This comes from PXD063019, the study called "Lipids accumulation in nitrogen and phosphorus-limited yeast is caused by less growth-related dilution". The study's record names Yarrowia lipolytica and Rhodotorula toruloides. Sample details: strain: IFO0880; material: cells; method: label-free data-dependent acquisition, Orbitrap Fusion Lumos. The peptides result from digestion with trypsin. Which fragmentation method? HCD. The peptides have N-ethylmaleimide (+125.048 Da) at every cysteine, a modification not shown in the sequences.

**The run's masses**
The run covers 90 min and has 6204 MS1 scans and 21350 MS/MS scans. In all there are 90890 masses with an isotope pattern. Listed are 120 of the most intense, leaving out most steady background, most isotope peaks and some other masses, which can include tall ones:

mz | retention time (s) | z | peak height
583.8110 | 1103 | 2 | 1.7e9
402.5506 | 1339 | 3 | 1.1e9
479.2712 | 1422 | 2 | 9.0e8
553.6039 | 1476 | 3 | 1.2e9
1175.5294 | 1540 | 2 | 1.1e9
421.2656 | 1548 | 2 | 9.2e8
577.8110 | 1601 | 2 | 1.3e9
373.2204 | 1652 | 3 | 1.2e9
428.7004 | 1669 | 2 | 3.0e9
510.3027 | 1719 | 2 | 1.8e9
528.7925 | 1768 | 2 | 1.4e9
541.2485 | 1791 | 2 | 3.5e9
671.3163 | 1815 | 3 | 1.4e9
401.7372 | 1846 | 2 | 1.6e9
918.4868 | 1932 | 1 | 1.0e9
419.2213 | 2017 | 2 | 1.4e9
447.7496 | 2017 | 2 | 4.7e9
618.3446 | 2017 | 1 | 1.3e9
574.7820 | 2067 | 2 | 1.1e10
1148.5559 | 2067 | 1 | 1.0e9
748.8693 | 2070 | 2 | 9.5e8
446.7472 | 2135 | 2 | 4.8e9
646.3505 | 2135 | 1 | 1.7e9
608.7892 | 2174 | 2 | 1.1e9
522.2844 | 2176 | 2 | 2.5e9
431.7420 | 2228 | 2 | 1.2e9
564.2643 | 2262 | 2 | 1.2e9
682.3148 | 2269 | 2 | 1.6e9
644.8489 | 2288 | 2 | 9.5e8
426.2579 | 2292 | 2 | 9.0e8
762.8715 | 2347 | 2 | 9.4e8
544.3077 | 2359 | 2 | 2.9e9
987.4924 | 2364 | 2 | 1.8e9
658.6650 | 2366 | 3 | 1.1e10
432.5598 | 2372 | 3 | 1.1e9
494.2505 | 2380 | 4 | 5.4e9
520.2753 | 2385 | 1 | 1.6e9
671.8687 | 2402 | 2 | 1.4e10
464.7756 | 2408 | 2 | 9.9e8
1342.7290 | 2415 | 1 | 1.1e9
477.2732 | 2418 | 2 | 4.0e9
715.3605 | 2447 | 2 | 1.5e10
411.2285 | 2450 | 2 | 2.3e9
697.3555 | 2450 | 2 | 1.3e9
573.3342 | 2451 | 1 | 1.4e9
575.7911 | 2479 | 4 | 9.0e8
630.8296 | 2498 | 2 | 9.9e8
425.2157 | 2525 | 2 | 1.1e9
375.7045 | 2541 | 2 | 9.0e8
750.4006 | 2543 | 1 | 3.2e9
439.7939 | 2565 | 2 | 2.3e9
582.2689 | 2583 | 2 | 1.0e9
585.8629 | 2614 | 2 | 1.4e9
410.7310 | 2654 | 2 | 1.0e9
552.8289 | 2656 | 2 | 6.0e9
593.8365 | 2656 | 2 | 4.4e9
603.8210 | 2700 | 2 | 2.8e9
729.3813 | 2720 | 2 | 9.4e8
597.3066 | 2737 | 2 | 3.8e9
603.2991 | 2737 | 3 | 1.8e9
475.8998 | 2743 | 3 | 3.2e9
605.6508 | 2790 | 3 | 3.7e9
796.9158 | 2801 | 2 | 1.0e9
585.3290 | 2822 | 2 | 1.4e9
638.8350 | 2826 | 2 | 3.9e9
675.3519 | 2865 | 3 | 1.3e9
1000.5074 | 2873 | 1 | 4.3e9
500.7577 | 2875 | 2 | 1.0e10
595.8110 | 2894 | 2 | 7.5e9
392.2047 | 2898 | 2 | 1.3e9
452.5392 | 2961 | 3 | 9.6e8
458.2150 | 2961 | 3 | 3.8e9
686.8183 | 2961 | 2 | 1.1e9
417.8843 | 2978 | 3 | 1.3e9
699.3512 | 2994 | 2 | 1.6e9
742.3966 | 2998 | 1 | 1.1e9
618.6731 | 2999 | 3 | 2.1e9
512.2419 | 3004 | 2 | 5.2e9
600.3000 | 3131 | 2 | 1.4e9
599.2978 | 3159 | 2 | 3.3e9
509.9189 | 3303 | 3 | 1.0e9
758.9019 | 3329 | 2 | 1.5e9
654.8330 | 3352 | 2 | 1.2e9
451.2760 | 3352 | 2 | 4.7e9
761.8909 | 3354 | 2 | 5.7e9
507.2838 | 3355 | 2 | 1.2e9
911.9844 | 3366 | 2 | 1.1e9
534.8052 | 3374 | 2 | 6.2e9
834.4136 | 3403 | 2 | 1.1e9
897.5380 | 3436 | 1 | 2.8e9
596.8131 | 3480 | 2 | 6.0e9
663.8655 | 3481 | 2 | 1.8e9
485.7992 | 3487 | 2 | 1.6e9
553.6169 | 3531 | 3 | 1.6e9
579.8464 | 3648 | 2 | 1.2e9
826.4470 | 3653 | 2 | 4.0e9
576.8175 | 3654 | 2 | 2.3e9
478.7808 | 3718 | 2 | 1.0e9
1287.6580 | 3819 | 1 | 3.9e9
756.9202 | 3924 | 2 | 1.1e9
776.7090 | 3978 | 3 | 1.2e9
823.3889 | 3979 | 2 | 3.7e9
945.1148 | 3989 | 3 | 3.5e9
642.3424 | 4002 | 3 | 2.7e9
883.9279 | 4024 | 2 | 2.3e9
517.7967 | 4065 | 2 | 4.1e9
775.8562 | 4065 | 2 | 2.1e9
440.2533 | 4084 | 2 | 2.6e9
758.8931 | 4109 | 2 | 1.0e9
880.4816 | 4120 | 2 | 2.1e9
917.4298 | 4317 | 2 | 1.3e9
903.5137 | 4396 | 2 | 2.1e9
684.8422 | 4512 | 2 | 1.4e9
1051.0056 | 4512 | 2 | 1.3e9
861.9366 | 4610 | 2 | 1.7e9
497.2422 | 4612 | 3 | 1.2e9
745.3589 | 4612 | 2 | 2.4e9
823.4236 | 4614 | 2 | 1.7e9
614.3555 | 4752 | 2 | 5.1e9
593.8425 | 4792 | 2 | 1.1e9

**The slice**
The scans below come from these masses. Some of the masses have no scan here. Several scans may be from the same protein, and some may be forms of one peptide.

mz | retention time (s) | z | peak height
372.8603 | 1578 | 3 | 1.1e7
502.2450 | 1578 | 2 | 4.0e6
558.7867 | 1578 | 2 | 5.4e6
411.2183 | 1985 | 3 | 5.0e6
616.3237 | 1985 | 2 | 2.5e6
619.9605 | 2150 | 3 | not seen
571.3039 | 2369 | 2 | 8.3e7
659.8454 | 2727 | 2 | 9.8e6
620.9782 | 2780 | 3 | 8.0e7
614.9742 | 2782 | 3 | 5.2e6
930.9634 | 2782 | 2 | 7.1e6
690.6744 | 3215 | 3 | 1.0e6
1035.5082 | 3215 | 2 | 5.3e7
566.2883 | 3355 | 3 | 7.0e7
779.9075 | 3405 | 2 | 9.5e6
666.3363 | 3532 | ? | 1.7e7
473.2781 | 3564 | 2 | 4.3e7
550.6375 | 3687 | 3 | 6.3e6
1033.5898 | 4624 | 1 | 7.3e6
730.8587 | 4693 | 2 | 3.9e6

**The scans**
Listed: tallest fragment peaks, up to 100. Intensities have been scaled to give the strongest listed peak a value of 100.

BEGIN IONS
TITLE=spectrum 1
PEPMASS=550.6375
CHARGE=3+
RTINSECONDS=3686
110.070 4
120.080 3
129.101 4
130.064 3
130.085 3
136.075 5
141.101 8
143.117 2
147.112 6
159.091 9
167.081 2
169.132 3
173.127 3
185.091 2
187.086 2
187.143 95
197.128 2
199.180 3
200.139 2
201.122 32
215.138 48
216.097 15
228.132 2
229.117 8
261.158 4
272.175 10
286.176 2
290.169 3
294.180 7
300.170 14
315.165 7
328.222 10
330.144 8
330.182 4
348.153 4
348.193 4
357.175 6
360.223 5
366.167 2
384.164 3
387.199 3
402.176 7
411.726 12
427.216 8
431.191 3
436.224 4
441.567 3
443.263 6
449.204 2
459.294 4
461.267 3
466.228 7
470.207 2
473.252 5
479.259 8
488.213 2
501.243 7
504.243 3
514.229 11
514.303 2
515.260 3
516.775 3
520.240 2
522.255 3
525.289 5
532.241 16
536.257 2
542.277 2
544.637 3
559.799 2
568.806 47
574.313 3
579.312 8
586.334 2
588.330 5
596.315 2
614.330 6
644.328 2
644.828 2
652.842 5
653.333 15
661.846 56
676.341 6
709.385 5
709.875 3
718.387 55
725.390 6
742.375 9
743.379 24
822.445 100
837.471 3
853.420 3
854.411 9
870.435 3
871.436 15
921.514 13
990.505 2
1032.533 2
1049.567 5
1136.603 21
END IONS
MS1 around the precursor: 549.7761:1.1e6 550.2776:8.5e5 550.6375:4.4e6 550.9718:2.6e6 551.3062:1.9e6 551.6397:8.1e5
Peptide call: TLLWSQVPHEVGGVK
Certainty: very high, 99%
From: BY PROTMAP: gi|342321352|gb|EGU13286.1| Enoyl-CoA hydratase/carnithine racemase [Rhodotorula glutinis ATCC 204091] (FGENESH: predicted gene_9.215, A0A0K3CJ86)
Peaks accounted for: 110.070: immonium H, 129.101: y1-18, 130.085: y1-17, 147.112: y1, 159.091: immonium W, 187.143: a2, 197.128: b2-18, 200.139: internal QV-28, 215.138: b2, 216.097: internal SQ, 228.132: internal QV, 272.175: internal LW-28, 286.176: y3-17, 300.170: internal LW, 315.165: internal SQV, 328.222: b3, 360.223: y4, 384.164: internal WSQ-18, 387.199: internal LWS, 402.176: internal WSQ, 411.726: y8^2, 441.567: y12^3, 459.294: y5, 479.259: y13^3, 501.243: internal WSQV, 514.303: b4, 515.260: internal LWSQ, 516.775: y10-17^2, 525.289: y10^2, 544.637: precursor-18^3, 559.799: y11-18^2, 568.806: y11^2, 588.330: y6, 596.315: b10^2, 652.842: y12-18^2, 653.333: y12-17^2, 661.846: y12^2, 709.385: y13-18^2, 709.875: y13-17^2, 718.387: y13^2, 725.390: y7, 822.445: y8, 921.514: y9, 1049.567: y10, 1136.603: y11
Probably co-isolated: DLQYIGDFK [z=2] - 229.117: b2, 294.180: y2, 357.175: b3, 466.228: y4, 520.240: b4, 579.312: y5, 742.375: y6, 870.435: y7

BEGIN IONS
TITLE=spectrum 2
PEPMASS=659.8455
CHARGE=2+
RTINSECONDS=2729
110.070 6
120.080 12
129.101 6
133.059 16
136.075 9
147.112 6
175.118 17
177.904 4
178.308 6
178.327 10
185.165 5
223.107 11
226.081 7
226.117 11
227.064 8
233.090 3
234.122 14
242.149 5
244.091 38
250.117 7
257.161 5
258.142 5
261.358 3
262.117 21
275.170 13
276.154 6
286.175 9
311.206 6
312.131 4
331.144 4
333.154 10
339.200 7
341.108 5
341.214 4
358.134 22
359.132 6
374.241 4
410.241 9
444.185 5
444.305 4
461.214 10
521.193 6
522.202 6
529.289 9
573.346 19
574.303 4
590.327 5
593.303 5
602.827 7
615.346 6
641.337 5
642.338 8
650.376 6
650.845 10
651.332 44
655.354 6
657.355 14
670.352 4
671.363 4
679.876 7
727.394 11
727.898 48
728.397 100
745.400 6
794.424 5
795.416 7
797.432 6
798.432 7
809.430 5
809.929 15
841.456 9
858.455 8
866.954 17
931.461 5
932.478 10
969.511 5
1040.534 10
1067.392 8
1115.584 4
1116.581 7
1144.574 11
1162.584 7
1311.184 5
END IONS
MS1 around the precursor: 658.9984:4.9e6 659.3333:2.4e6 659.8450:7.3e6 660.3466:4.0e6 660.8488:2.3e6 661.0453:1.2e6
Peptide call: NFAQLGDEIRR
Certainty: very high, 99%
From: Ribulose-phosphate 3-epimerase (FGENESH: predicted gene_8.496, A0A0K3CK46)
Peaks accounted for: 120.080: immonium F, 175.118: y1, 234.122: a2, 262.117: b2, 333.154: b3, 444.185: b4-17, 444.305: y3, 461.214: b4, 529.289: y9^2, 573.346: y4, 574.303: b5, 602.827: y10^2, 650.845: precursor-18^2, 651.332: precursor-17^2, 670.352: y5-18, 727.394: y6-18, 745.400: y6, 841.456: y7-17, 969.511: y8-17, 1040.534: y9-17, 1116.581: a10, 1144.574: b10

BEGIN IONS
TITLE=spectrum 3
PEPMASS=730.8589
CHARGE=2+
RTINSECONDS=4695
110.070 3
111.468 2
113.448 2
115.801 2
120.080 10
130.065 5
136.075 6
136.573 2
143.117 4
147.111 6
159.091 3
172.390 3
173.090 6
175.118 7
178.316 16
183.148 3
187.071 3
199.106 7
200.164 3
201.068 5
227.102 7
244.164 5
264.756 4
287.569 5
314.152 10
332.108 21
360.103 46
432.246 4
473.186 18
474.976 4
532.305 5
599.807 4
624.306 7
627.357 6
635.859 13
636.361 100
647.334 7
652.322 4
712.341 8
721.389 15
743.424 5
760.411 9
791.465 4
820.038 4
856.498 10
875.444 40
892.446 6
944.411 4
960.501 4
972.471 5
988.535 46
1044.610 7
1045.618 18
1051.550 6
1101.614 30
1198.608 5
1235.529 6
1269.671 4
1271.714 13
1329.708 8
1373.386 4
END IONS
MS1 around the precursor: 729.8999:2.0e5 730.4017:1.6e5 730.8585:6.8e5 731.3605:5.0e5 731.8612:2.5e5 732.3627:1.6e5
Peptide call: MCILDIDTQGVK
Certainty: very high, 99%
From: Guanylate kinase (FGENESH: predicted gene_16.160, A0A0K3CQM3)
Peaks accounted for: 147.111: y1, 332.108: a2, 360.103: b2, 473.186: b3, 532.305: y5, 647.334: y6, 760.411: y7, 875.444: y8, 988.535: y9, 1101.614: y10

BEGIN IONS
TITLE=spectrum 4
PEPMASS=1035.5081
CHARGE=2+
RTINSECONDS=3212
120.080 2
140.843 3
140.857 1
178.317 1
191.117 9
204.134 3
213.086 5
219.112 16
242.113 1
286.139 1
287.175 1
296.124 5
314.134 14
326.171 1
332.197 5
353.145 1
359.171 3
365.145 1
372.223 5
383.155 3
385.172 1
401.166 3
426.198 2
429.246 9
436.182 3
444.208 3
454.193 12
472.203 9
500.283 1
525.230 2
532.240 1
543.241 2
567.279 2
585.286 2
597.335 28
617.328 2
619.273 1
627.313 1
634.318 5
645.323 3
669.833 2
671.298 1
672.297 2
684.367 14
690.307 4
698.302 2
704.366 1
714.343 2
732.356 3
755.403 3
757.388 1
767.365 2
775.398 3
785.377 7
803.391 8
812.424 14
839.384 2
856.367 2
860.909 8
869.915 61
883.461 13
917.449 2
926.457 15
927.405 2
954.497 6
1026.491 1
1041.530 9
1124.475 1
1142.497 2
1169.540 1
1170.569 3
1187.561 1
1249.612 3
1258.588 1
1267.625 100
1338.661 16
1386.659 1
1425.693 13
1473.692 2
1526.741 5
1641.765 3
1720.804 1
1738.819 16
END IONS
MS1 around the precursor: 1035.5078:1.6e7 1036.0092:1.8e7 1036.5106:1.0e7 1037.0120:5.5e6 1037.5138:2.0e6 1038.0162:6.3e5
Peptide call: AFLPDTSAPESAAGASPAGPAGK
Certainty: very high, 99%
From: BY PROTMAP: gi|472588572|gb|EMS26044.1| paired amphipathic helix protein Sin3a [Rhodosporidium toruloides NP11] gi|647396361|emb|CDR38474.1| RHTO0S03e09912g1_1 [Rhodosporidium toruloides] (FGENESH: predicted gene_1.462, A0A0K3CBT2)
Peaks accounted for: 120.080: immonium F, 191.117: a2, 204.134: y2, 213.086: internal PD, 219.112: b2, 296.124: internal PDT-18, 314.134: internal PDT, 326.171: internal LPD, 332.197: b3, 372.223: y4, 385.172: internal SAPE, 401.166: internal PDTS, 429.246: b4, 472.203: internal PDTSA, 500.283: y6, 597.335: y7, 617.328: a6, 627.313: b6-18, 634.318: y15^2, 645.323: b6, 669.833: y16^2, 684.367: y8, 714.343: b7-18, 732.356: b7, 755.403: y9, 775.398: a8, 785.377: b8-18, 803.391: b8, 812.424: y10, 860.909: y20-18^2, 869.915: y20^2, 883.461: y11, 917.449: y21-18^2, 926.457: y21^2, 954.497: y12, 1041.530: y13, 1169.540: b12-18, 1170.569: y14, 1187.561: b12, 1249.612: y15-18, 1258.588: b13, 1267.625: y15, 1338.661: y16, 1386.659: b15, 1425.693: y17, 1473.692: b16, 1526.741: y18, 1641.765: b18, 1720.804: y20-18, 1738.819: y20

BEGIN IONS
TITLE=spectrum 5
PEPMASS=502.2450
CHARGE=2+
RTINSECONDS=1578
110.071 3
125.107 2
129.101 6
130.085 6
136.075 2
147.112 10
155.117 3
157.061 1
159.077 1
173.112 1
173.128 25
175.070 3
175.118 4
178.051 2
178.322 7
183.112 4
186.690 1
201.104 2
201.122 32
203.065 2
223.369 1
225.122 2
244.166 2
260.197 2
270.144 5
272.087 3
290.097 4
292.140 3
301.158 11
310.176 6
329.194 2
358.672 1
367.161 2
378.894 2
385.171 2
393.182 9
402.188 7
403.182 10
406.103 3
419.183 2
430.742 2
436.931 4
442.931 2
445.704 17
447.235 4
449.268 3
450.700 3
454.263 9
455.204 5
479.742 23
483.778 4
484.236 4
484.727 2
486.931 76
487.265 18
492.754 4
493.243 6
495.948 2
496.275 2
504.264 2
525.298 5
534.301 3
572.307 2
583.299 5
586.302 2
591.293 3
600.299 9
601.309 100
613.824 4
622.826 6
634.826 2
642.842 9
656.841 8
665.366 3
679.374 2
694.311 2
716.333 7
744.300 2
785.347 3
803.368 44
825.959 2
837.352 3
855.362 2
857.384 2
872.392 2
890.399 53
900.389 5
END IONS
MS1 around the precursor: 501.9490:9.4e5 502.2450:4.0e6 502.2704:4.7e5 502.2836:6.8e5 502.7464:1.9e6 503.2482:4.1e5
Peptide call: LSSDPGHYK
Certainty: very high, 99%
From: 5-oxoprolinase (FGENESH: predicted gene_7.209, A0A0K3CGA1)
Peaks accounted for: 110.071: immonium H, 129.101: y1-18, 130.085: y1-17, 136.075: immonium Y, 147.112: y1, 157.061: internal SS-18, 173.128: a2, 175.070: internal SS, 183.112: b2-18, 201.122: b2, 203.065: internal SD, 270.144: b3-18, 272.087: internal SSD-18, 290.097: internal SSD, 292.140: internal PGH, 301.158: y5^2, 310.176: y2, 358.672: y6^2, 385.171: b4-18, 393.182: y7-18^2, 402.188: y7^2, 403.182: b4, 445.704: y8^2, 447.235: y3, 455.204: internal PGHY, 493.243: precursor-18^2, 601.309: y5, 694.311: b7, 716.333: y6, 803.368: y7, 857.384: b8, 872.392: y8-18, 890.399: y8

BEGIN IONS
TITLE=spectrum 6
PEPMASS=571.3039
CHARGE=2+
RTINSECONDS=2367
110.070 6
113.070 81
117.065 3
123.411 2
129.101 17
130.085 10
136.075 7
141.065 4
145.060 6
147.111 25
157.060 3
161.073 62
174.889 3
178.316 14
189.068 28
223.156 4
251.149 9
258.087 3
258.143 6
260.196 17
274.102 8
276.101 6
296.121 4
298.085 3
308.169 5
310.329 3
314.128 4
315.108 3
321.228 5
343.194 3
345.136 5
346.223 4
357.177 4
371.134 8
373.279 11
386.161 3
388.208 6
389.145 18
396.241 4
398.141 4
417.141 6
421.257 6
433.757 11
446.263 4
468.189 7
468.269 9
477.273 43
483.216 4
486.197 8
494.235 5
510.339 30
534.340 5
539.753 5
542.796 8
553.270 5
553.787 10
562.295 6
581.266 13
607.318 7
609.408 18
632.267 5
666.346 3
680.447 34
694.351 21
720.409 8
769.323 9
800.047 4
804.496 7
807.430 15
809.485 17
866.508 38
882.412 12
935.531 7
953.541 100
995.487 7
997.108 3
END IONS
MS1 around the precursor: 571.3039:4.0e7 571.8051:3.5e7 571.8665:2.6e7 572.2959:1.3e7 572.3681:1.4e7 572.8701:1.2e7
Peptide call: GMSGEAVHILK
Certainty: very high, 99%
From: 5-oxoprolinase (FGENESH: predicted gene_7.209, A0A0K3CGA1)
Peaks accounted for: 110.070: immonium H, 117.065: internal SG-28, 129.101: y1-18, 130.085: y1-17, 145.060: internal SG, 147.111: y1, 161.073: a2, 189.068: b2, 223.156: internal HI-28, 251.149: internal HI, 258.087: b3-18, 260.196: y2, 274.102: internal SGE, 276.101: b3, 308.169: internal AVH, 315.108: b4-18, 357.177: internal GEAV, 373.279: y3, 396.241: y7-18^2, 421.257: internal AVHI, 433.757: y8^2, 468.269: y9-18^2, 477.273: y9^2, 510.339: y4, 542.796: y10^2, 562.295: precursor-18^2, 609.408: y5, 632.267: b7, 680.447: y6, 769.323: b8, 809.485: y7, 866.508: y8, 882.412: b9, 935.531: y9-18, 953.541: y9, 995.487: b10

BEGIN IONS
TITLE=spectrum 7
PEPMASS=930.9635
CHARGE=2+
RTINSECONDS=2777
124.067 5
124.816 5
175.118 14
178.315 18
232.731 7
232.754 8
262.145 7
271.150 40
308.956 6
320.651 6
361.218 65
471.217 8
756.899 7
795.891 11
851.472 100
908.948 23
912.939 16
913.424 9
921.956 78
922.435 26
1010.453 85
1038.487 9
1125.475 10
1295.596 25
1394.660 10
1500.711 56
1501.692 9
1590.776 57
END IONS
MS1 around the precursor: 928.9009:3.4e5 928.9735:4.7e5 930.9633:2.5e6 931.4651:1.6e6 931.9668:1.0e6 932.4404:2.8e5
Peptide call: GGRPVVGLDMGGTSTDVSR
Certainty: high, 90%
From: 5-oxoprolinase (FGENESH: predicted gene_7.209, A0A0K3CGA1)
Peaks accounted for: 175.118: y1, 271.150: b3, 361.218: y3, 795.891: y16^2, 851.472: b9, 921.956: precursor-18^2, 1010.453: y10, 1125.475: y11, 1295.596: y13, 1394.660: y14, 1500.711: b16, 1590.776: y16

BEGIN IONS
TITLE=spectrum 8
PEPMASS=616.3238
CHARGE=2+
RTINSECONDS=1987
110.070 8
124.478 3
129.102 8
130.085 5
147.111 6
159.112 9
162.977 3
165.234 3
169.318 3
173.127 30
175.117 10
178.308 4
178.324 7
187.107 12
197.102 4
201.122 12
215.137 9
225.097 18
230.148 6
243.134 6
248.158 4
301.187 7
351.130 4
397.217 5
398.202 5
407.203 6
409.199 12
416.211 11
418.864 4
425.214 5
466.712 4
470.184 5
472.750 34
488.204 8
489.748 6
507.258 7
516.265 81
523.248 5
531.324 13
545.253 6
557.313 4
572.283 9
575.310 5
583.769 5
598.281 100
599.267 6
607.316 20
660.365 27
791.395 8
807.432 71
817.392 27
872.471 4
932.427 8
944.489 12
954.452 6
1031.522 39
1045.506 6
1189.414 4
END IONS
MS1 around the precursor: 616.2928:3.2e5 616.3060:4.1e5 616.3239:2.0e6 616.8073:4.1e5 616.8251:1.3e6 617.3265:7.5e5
Peptide call: TVSHFETIAAR
Certainty: very high, 99%
From: BY PROTMAP: gi|472588572|gb|EMS26044.1| paired amphipathic helix protein Sin3a [Rhodosporidium toruloides NP11] gi|647396361|emb|CDR38474.1| RHTO0S03e09912g1_1 [Rhodosporidium toruloides] (FGENESH: predicted gene_1.462, A0A0K3CBT2)
Peaks accounted for: 110.070: immonium H, 159.112: internal VS-28, 173.127: a2, 175.117: y1, 187.107: internal VS, 197.102: internal SH-28, 201.122: b2, 215.137: internal TI, 225.097: internal SH, 397.217: a4, 407.203: b4-18, 425.214: b4, 472.750: y8^2, 507.258: y9-18^2, 516.265: y9^2, 531.324: y5, 572.283: b5, 607.316: precursor-18^2, 660.365: y6, 807.432: y7, 944.489: y8, 1031.522: y9

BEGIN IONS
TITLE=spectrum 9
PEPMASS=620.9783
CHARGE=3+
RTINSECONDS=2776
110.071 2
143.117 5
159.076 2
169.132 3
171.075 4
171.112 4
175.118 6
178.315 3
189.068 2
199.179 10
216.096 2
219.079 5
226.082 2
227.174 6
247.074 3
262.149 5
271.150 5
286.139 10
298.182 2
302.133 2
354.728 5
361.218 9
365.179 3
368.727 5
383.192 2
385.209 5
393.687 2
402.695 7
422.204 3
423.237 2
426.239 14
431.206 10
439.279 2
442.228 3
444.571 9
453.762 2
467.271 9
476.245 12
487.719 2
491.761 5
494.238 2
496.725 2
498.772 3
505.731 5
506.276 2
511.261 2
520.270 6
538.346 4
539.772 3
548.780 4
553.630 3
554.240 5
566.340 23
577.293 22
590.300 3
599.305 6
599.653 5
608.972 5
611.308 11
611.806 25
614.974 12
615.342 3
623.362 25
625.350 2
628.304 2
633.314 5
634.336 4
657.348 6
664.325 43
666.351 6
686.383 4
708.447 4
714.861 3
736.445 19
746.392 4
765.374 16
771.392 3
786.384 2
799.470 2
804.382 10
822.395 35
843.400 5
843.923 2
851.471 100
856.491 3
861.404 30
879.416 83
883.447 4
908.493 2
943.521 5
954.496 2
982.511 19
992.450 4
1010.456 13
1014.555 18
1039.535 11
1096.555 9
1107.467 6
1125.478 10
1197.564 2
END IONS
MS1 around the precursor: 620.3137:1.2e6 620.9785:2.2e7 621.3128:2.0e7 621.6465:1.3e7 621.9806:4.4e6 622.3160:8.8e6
The same neutral mass as scan 7, at another charge and at about the same time. Shared peaks include scan 7's b3, b9, y1, y3, y10 and y11.
Peptide call: GGRPVVGLDMGGTSTDVSR
Certainty: very high, 99%
From: 5-oxoprolinase (FGENESH: predicted gene_7.209, A0A0K3CGA1)
Peaks accounted for: 143.117: internal GL-28, 159.076: internal GT, 171.112: internal GL, 175.118: y1, 189.068: internal MG, 216.096: internal GGT, 219.079: internal DM-28, 247.074: internal DM, 262.149: y2, 271.150: b3, 286.139: internal GLD, 302.133: internal DVS, 361.218: y3, 368.727: b8^2, 383.192: y7^2, 385.209: internal VGLD, 402.695: y8-18^2, 426.239: b9^2, 431.206: y9-18^2, 439.279: a5, 467.271: b5, 476.245: y4, 491.761: b10^2, 496.725: y10-18^2, 505.731: y10^2, 511.261: b11-18^2, 520.270: b11^2, 538.346: a6, 539.772: b12-18^2, 548.780: b12^2, 554.240: y11-18^2, 566.340: b6, 577.293: y5, 590.300: b13-18^2, 599.305: b13^2, 614.974: precursor-18^3, 623.362: b7, 664.325: y6, 708.447: a8, 736.445: b8, 765.374: y7, 804.382: y8-18, 822.395: y8, 851.471: b9, 861.404: y9-18, 879.416: y9, 982.511: b10, 992.450: y10-18, 1010.456: y10, 1039.535: b11, 1096.555: b12, 1107.467: y11-18, 1125.478: y11

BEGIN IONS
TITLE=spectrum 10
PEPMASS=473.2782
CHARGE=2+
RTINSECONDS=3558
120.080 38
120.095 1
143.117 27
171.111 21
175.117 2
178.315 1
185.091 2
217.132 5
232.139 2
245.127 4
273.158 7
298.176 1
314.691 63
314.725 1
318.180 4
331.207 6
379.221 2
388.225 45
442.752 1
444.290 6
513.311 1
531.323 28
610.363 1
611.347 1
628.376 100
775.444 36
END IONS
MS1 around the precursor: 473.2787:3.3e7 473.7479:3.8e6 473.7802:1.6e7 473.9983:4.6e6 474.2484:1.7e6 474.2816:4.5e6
Peptide call: no peptide assigned

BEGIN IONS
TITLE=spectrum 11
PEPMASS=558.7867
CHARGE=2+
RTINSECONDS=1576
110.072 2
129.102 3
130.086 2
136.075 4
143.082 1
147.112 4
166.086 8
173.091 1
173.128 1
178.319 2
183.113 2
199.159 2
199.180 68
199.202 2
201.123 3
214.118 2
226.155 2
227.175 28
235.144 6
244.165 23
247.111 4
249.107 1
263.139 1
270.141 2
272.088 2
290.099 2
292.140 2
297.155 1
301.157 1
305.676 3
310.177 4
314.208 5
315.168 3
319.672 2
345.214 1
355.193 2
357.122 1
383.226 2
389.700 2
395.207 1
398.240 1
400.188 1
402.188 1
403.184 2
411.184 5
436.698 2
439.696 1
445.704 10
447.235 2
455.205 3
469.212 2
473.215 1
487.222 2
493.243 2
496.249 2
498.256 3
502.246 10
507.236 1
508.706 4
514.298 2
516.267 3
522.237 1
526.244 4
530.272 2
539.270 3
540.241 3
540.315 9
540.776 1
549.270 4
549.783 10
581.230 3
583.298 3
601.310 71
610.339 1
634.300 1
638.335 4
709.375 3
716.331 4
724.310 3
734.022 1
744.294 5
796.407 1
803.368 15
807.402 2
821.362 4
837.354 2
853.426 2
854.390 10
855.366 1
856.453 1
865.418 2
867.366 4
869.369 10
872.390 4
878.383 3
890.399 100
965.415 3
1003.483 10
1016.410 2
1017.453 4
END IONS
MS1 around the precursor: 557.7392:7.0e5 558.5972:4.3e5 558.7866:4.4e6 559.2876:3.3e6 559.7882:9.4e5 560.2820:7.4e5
Against scan 5, this peptide measures about 113.08 Da heavier. The two peak together, so the shorter may have broken off the longer in the ion source. Recurring here: that scan's y3, y5, y5^2, y6, y7, y7^2, y8 and y8^2. Shifted by that mass: scan 5's b2 to 314.208 (b3 here), b4 to 516.267 (b5 here), b7 to 807.402 (b8 here).
Peptide call: LLSSDPGHYK
Certainty: very high, 99%
From: 5-oxoprolinase (FGENESH: predicted gene_7.209, A0A0K3CGA1)
Peaks accounted for: 110.072: immonium H, 129.102: y1-18, 130.086: y1-17, 136.075: immonium Y, 147.112: y1, 173.128: internal LS-28, 183.113: internal LS-18, 199.180: a2, 201.123: internal LS, 227.175: b2, 272.088: internal SSD-18, 290.099: internal SSD, 292.140: internal PGH, 301.157: y5^2, 310.177: y2, 314.208: b3, 383.226: b4-18, 402.188: y7^2, 403.184: internal LSSD, 436.698: y8-18^2, 445.704: y8^2, 447.235: y3, 455.205: internal PGHY, 493.243: y9-18^2, 498.256: b5-18, 502.246: y9^2, 516.267: b5, 549.783: precursor-18^2, 601.310: y5, 716.331: y6, 803.368: y7, 807.402: b8, 872.390: y8-18, 890.399: y8, 1003.483: y9

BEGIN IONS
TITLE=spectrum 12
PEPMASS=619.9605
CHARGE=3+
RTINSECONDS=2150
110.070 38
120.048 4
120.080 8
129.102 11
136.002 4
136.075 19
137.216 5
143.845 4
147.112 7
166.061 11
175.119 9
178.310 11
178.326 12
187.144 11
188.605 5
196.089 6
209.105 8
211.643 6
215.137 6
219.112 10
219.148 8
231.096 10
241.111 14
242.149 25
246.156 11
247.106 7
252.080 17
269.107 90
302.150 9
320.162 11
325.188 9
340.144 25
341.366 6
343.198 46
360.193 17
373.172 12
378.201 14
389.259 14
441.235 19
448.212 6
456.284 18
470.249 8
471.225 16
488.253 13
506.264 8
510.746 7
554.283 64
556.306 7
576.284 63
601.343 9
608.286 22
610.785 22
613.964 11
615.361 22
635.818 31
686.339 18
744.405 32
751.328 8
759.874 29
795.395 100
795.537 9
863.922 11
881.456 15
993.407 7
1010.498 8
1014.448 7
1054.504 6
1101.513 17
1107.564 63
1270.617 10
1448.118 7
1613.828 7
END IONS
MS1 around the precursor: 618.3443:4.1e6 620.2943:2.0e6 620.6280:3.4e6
Peptide call: MHAFTYPEHEQQIAR
Certainty: very high, 99%
From: 5-oxoprolinase (FGENESH: predicted gene_7.209, A0A0K3CGA1)
Peaks accounted for: 110.070: immonium H, 120.080: immonium F, 136.075: immonium Y, 175.119: y1, 209.105: internal HA, 219.112: internal AF, 241.111: a2, 242.149: internal QI, 246.156: y2, 269.107: b2, 302.150: internal AFT-18, 320.162: internal AFT, 340.144: b3, 441.235: y7^2, 554.283: y9^2, 576.284: y14^3, 613.964: precursor-18^3, 615.361: y5, 635.818: y10^2, 686.339: y11^2, 744.405: y6, 751.328: b6, 759.874: y12^2, 795.395: y13^2, 863.922: y14^2, 881.456: y7, 1010.498: y8, 1107.564: y9, 1270.617: y10

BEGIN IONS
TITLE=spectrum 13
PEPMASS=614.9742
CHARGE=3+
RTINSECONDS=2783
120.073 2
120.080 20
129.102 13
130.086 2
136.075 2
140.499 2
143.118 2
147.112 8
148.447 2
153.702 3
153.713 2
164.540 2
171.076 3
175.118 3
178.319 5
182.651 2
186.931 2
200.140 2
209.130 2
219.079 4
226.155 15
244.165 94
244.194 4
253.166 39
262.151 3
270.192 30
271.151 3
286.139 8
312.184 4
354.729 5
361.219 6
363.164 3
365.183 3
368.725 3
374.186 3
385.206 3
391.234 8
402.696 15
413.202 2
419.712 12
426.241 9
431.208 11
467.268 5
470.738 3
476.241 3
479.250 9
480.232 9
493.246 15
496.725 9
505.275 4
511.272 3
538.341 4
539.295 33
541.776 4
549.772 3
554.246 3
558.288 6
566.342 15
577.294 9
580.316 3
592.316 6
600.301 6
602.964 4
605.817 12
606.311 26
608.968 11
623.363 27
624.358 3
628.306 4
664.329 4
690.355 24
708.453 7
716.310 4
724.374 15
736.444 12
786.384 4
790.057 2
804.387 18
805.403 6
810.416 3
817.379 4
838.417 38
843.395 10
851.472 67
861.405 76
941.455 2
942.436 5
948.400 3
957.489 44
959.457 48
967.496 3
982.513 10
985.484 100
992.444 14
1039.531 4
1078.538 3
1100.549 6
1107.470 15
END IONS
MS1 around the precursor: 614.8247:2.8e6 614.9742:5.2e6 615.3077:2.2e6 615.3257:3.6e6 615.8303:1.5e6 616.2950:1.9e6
Against scan 7, the neutral mass is about 18.01 Da lighter. Shared peaks include scan 7's b3, b9, y1 and y3. Moved by the same mass: that scan's y10 to 992.444, y11 to 1107.470.
Peptide call: GGRPVVGLDMGGT(-18.01)STDVSR
Certainty: low, 50%
Could also be: GGRPVVGLDMGGTS(-18.01)TDVSR - very low, 35%
Localization is not certain.
From: 5-oxoprolinase (FGENESH: predicted gene_7.209, A0A0K3CGA1)
Peaks accounted for under the best match: 175.118: y1, 262.151: y2, 271.151: b3, 286.139: internal GLD, 312.184: b7^2, 361.219: y3, 365.183: y7-18^2, 368.725: b8^2, 374.186: y7^2, 385.206: internal VGLD, 402.696: y8^2, 426.241: b9^2, 431.208: y9^2, 467.268: b5, 476.241: y4, 496.725: y10^2, 511.272: b11-18^2, 554.246: y11^2, 566.342: b6, 577.294: y5, 608.968: precursor-18^3, 623.363: b7, 664.329: y6, 708.453: a8, 736.444: b8, 786.384: y8-18, 804.387: y8, 843.395: y9-18, 851.472: b9, 861.405: y9, 982.513: b10, 992.444: y10, 1039.531: b11, 1078.538: b12-18, 1107.470: y11

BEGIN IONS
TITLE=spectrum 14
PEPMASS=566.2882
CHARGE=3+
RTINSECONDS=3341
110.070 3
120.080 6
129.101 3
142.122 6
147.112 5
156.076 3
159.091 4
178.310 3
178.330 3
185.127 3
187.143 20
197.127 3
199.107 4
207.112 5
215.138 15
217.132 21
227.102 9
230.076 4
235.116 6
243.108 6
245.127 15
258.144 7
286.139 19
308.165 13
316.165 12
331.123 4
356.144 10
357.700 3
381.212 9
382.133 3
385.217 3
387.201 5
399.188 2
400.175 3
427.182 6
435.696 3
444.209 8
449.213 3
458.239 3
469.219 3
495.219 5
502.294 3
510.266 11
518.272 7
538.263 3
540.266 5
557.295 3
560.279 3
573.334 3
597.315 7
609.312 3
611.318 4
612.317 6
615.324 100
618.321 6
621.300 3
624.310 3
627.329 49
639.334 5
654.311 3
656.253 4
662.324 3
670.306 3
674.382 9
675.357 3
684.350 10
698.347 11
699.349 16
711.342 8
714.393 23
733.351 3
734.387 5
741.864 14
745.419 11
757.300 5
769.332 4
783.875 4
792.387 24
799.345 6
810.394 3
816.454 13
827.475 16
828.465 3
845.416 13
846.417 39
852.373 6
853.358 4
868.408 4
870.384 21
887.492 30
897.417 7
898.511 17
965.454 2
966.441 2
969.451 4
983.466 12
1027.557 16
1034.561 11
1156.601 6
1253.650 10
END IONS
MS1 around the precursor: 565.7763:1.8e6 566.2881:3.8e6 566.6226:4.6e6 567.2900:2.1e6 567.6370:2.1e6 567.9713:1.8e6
Peptide call: ITDNPEEALVPHSFK
Certainty: very high, 99%
From: BY PROTMAP: gi|342321352|gb|EGU13286.1| Enoyl-CoA hydratase/carnithine racemase [Rhodotorula glutinis ATCC 204091] (FGENESH: predicted gene_9.215, A0A0K3CJ86)
Peaks accounted for: 110.070: immonium H, 120.080: immonium F, 129.101: y1-18, 147.112: y1, 185.127: internal AL, 187.143: a2, 197.127: b2-18, 199.107: internal PE-28, 215.138: b2, 227.102: internal PE, 230.076: internal DN, 308.165: y5^2, 331.123: internal TDN, 356.144: internal PEE, 357.700: y6^2, 381.212: y3, 427.182: b4-17, 444.209: b4, 469.219: internal PHSF, 518.272: y4, 540.266: internal PEEAL, 560.279: precursor-18^3, 597.315: y5-18, 615.324: y5, 618.321: y11-18^2, 627.329: y11^2, 639.334: internal PEEALV, 670.306: b6, 684.350: y12^2, 714.393: y6, 733.351: y13-17^2, 741.864: y13^2, 783.875: y14-17^2, 792.387: y14^2, 799.345: b7, 827.475: y7, 852.373: b8-18, 853.358: b8-17, 870.384: b8, 898.511: y8, 965.454: b9-18, 966.441: b9-17, 983.466: b9, 1027.557: y9, 1156.601: y10, 1253.650: y11

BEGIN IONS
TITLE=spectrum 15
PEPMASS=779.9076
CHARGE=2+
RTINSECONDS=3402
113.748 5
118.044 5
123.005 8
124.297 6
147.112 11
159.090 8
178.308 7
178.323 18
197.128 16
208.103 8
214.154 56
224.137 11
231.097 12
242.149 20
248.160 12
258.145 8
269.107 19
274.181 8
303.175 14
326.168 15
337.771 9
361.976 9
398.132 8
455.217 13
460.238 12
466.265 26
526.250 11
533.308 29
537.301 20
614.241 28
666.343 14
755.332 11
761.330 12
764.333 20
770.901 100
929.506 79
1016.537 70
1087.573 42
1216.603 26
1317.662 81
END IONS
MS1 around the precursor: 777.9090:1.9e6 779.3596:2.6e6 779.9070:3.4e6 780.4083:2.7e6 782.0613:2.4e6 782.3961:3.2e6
Peptide call: QITEASPEAVWVTK
Certainty: very high, 99%
From: BY PROTMAP: gi|342321352|gb|EGU13286.1| Enoyl-CoA hydratase/carnithine racemase [Rhodotorula glutinis ATCC 204091] (FGENESH: predicted gene_9.215, A0A0K3CJ86)
Peaks accounted for: 147.112: y1, 159.090: immonium W, 214.154: a2, 224.137: b2-18, 231.097: internal TE, 242.149: b2, 248.160: y2, 326.168: b3-17, 526.250: b5-17, 533.308: y4, 770.901: precursor-18^2, 929.506: y8, 1016.537: y9, 1087.573: y10, 1317.662: y12

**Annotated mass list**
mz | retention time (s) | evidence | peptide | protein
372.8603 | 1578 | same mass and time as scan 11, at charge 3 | LLSSDPGHYK | 5-oxoprolinase (A0A0K3CGA1)
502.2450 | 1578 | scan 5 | LSSDPGHYK | 5-oxoprolinase (A0A0K3CGA1)
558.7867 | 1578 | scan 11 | LLSSDPGHYK | 5-oxoprolinase (A0A0K3CGA1)
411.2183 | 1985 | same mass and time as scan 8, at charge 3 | TVSHFETIAAR | BY PROTMAP: gi|472588572|gb|EMS26044.1| paired amphipathic helix protein Sin3a [Rhodosporidium toruloides NP11] gi|647396361|emb|CDR38474.1| RHTO0S03e09912g1_1 [Rhodosporidium toruloides] (A0A0K3CBT2)
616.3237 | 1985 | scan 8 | TVSHFETIAAR | BY PROTMAP: gi|472588572|gb|EMS26044.1| paired amphipathic helix protein Sin3a [Rhodosporidium toruloides NP11] gi|647396361|emb|CDR38474.1| RHTO0S03e09912g1_1 [Rhodosporidium toruloides] (A0A0K3CBT2)
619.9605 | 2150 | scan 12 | MHAFTYPEHEQQIAR | 5-oxoprolinase (A0A0K3CGA1)
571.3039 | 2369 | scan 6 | GMSGEAVHILK | 5-oxoprolinase (A0A0K3CGA1)
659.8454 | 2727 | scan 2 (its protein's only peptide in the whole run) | NFAQLGDEIRR | Ribulose-phosphate 3-epimerase (A0A0K3CK46) (rests on one peptide)
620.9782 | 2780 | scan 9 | GGRPVVGLDMGGTSTDVSR | 5-oxoprolinase (A0A0K3CGA1)
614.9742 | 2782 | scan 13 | GGRPVVGLDMGGT(-18.01)STDVSR (site uncertain) | 5-oxoprolinase (A0A0K3CGA1)
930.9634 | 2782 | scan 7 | GGRPVVGLDMGGTSTDVSR | 5-oxoprolinase (A0A0K3CGA1)
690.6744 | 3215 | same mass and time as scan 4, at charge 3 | AFLPDTSAPESAAGASPAGPAGK | BY PROTMAP: gi|472588572|gb|EMS26044.1| paired amphipathic helix protein Sin3a [Rhodosporidium toruloides NP11] gi|647396361|emb|CDR38474.1| RHTO0S03e09912g1_1 [Rhodosporidium toruloides] (A0A0K3CBT2)
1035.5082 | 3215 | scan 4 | AFLPDTSAPESAAGASPAGPAGK | BY PROTMAP: gi|472588572|gb|EMS26044.1| paired amphipathic helix protein Sin3a [Rhodosporidium toruloides NP11] gi|647396361|emb|CDR38474.1| RHTO0S03e09912g1_1 [Rhodosporidium toruloides] (A0A0K3CBT2)
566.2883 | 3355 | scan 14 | ITDNPEEALVPHSFK | BY PROTMAP: gi|342321352|gb|EGU13286.1| Enoyl-CoA hydratase/carnithine racemase [Rhodotorula glutinis ATCC 204091] (A0A0K3CJ86)
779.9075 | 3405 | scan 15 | QITEASPEAVWVTK | BY PROTMAP: gi|342321352|gb|EGU13286.1| Enoyl-CoA hydratase/carnithine racemase [Rhodotorula glutinis ATCC 204091] (A0A0K3CJ86)
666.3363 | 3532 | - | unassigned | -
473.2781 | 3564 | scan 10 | unassigned | -
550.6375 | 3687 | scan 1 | TLLWSQVPHEVGGVK | BY PROTMAP: gi|342321352|gb|EGU13286.1| Enoyl-CoA hydratase/carnithine racemase [Rhodotorula glutinis ATCC 204091] (A0A0K3CJ86)
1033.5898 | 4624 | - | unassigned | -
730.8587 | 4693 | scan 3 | MCILDIDTQGVK | Guanylate kinase (A0A0K3CQM3)

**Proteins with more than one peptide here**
- Scans 1, 14 and 15: 3 peptides of BY PROTMAP: gi|342321352|gb|EGU13286.1| Enoyl-CoA hydratase/carnithine racemase [Rhodotorula glutinis ATCC 204091] (FGENESH: predicted gene_9.215, A0A0K3CJ86). These scans cover residues 194-207, 373-387 and 867-881 of its 913 residues.
- Scans 4 and 8: 2 peptides of BY PROTMAP: gi|472588572|gb|EMS26044.1| paired amphipathic helix protein Sin3a [Rhodosporidium toruloides NP11] gi|647396361|emb|CDR38474.1| RHTO0S03e09912g1_1 [Rhodosporidium toruloides] (FGENESH: predicted gene_1.462, A0A0K3CBT2). These scans cover residues 427-449 and 759-769 of its 1487 residues.
- Scans 5, 6, 7, 9, 11, 12 and 13: 5 peptides of 5-oxoprolinase (FGENESH: predicted gene_7.209, A0A0K3CGA1). These scans cover residues 43-52, 189-199, 226-240 and 354-372 of its 766 residues.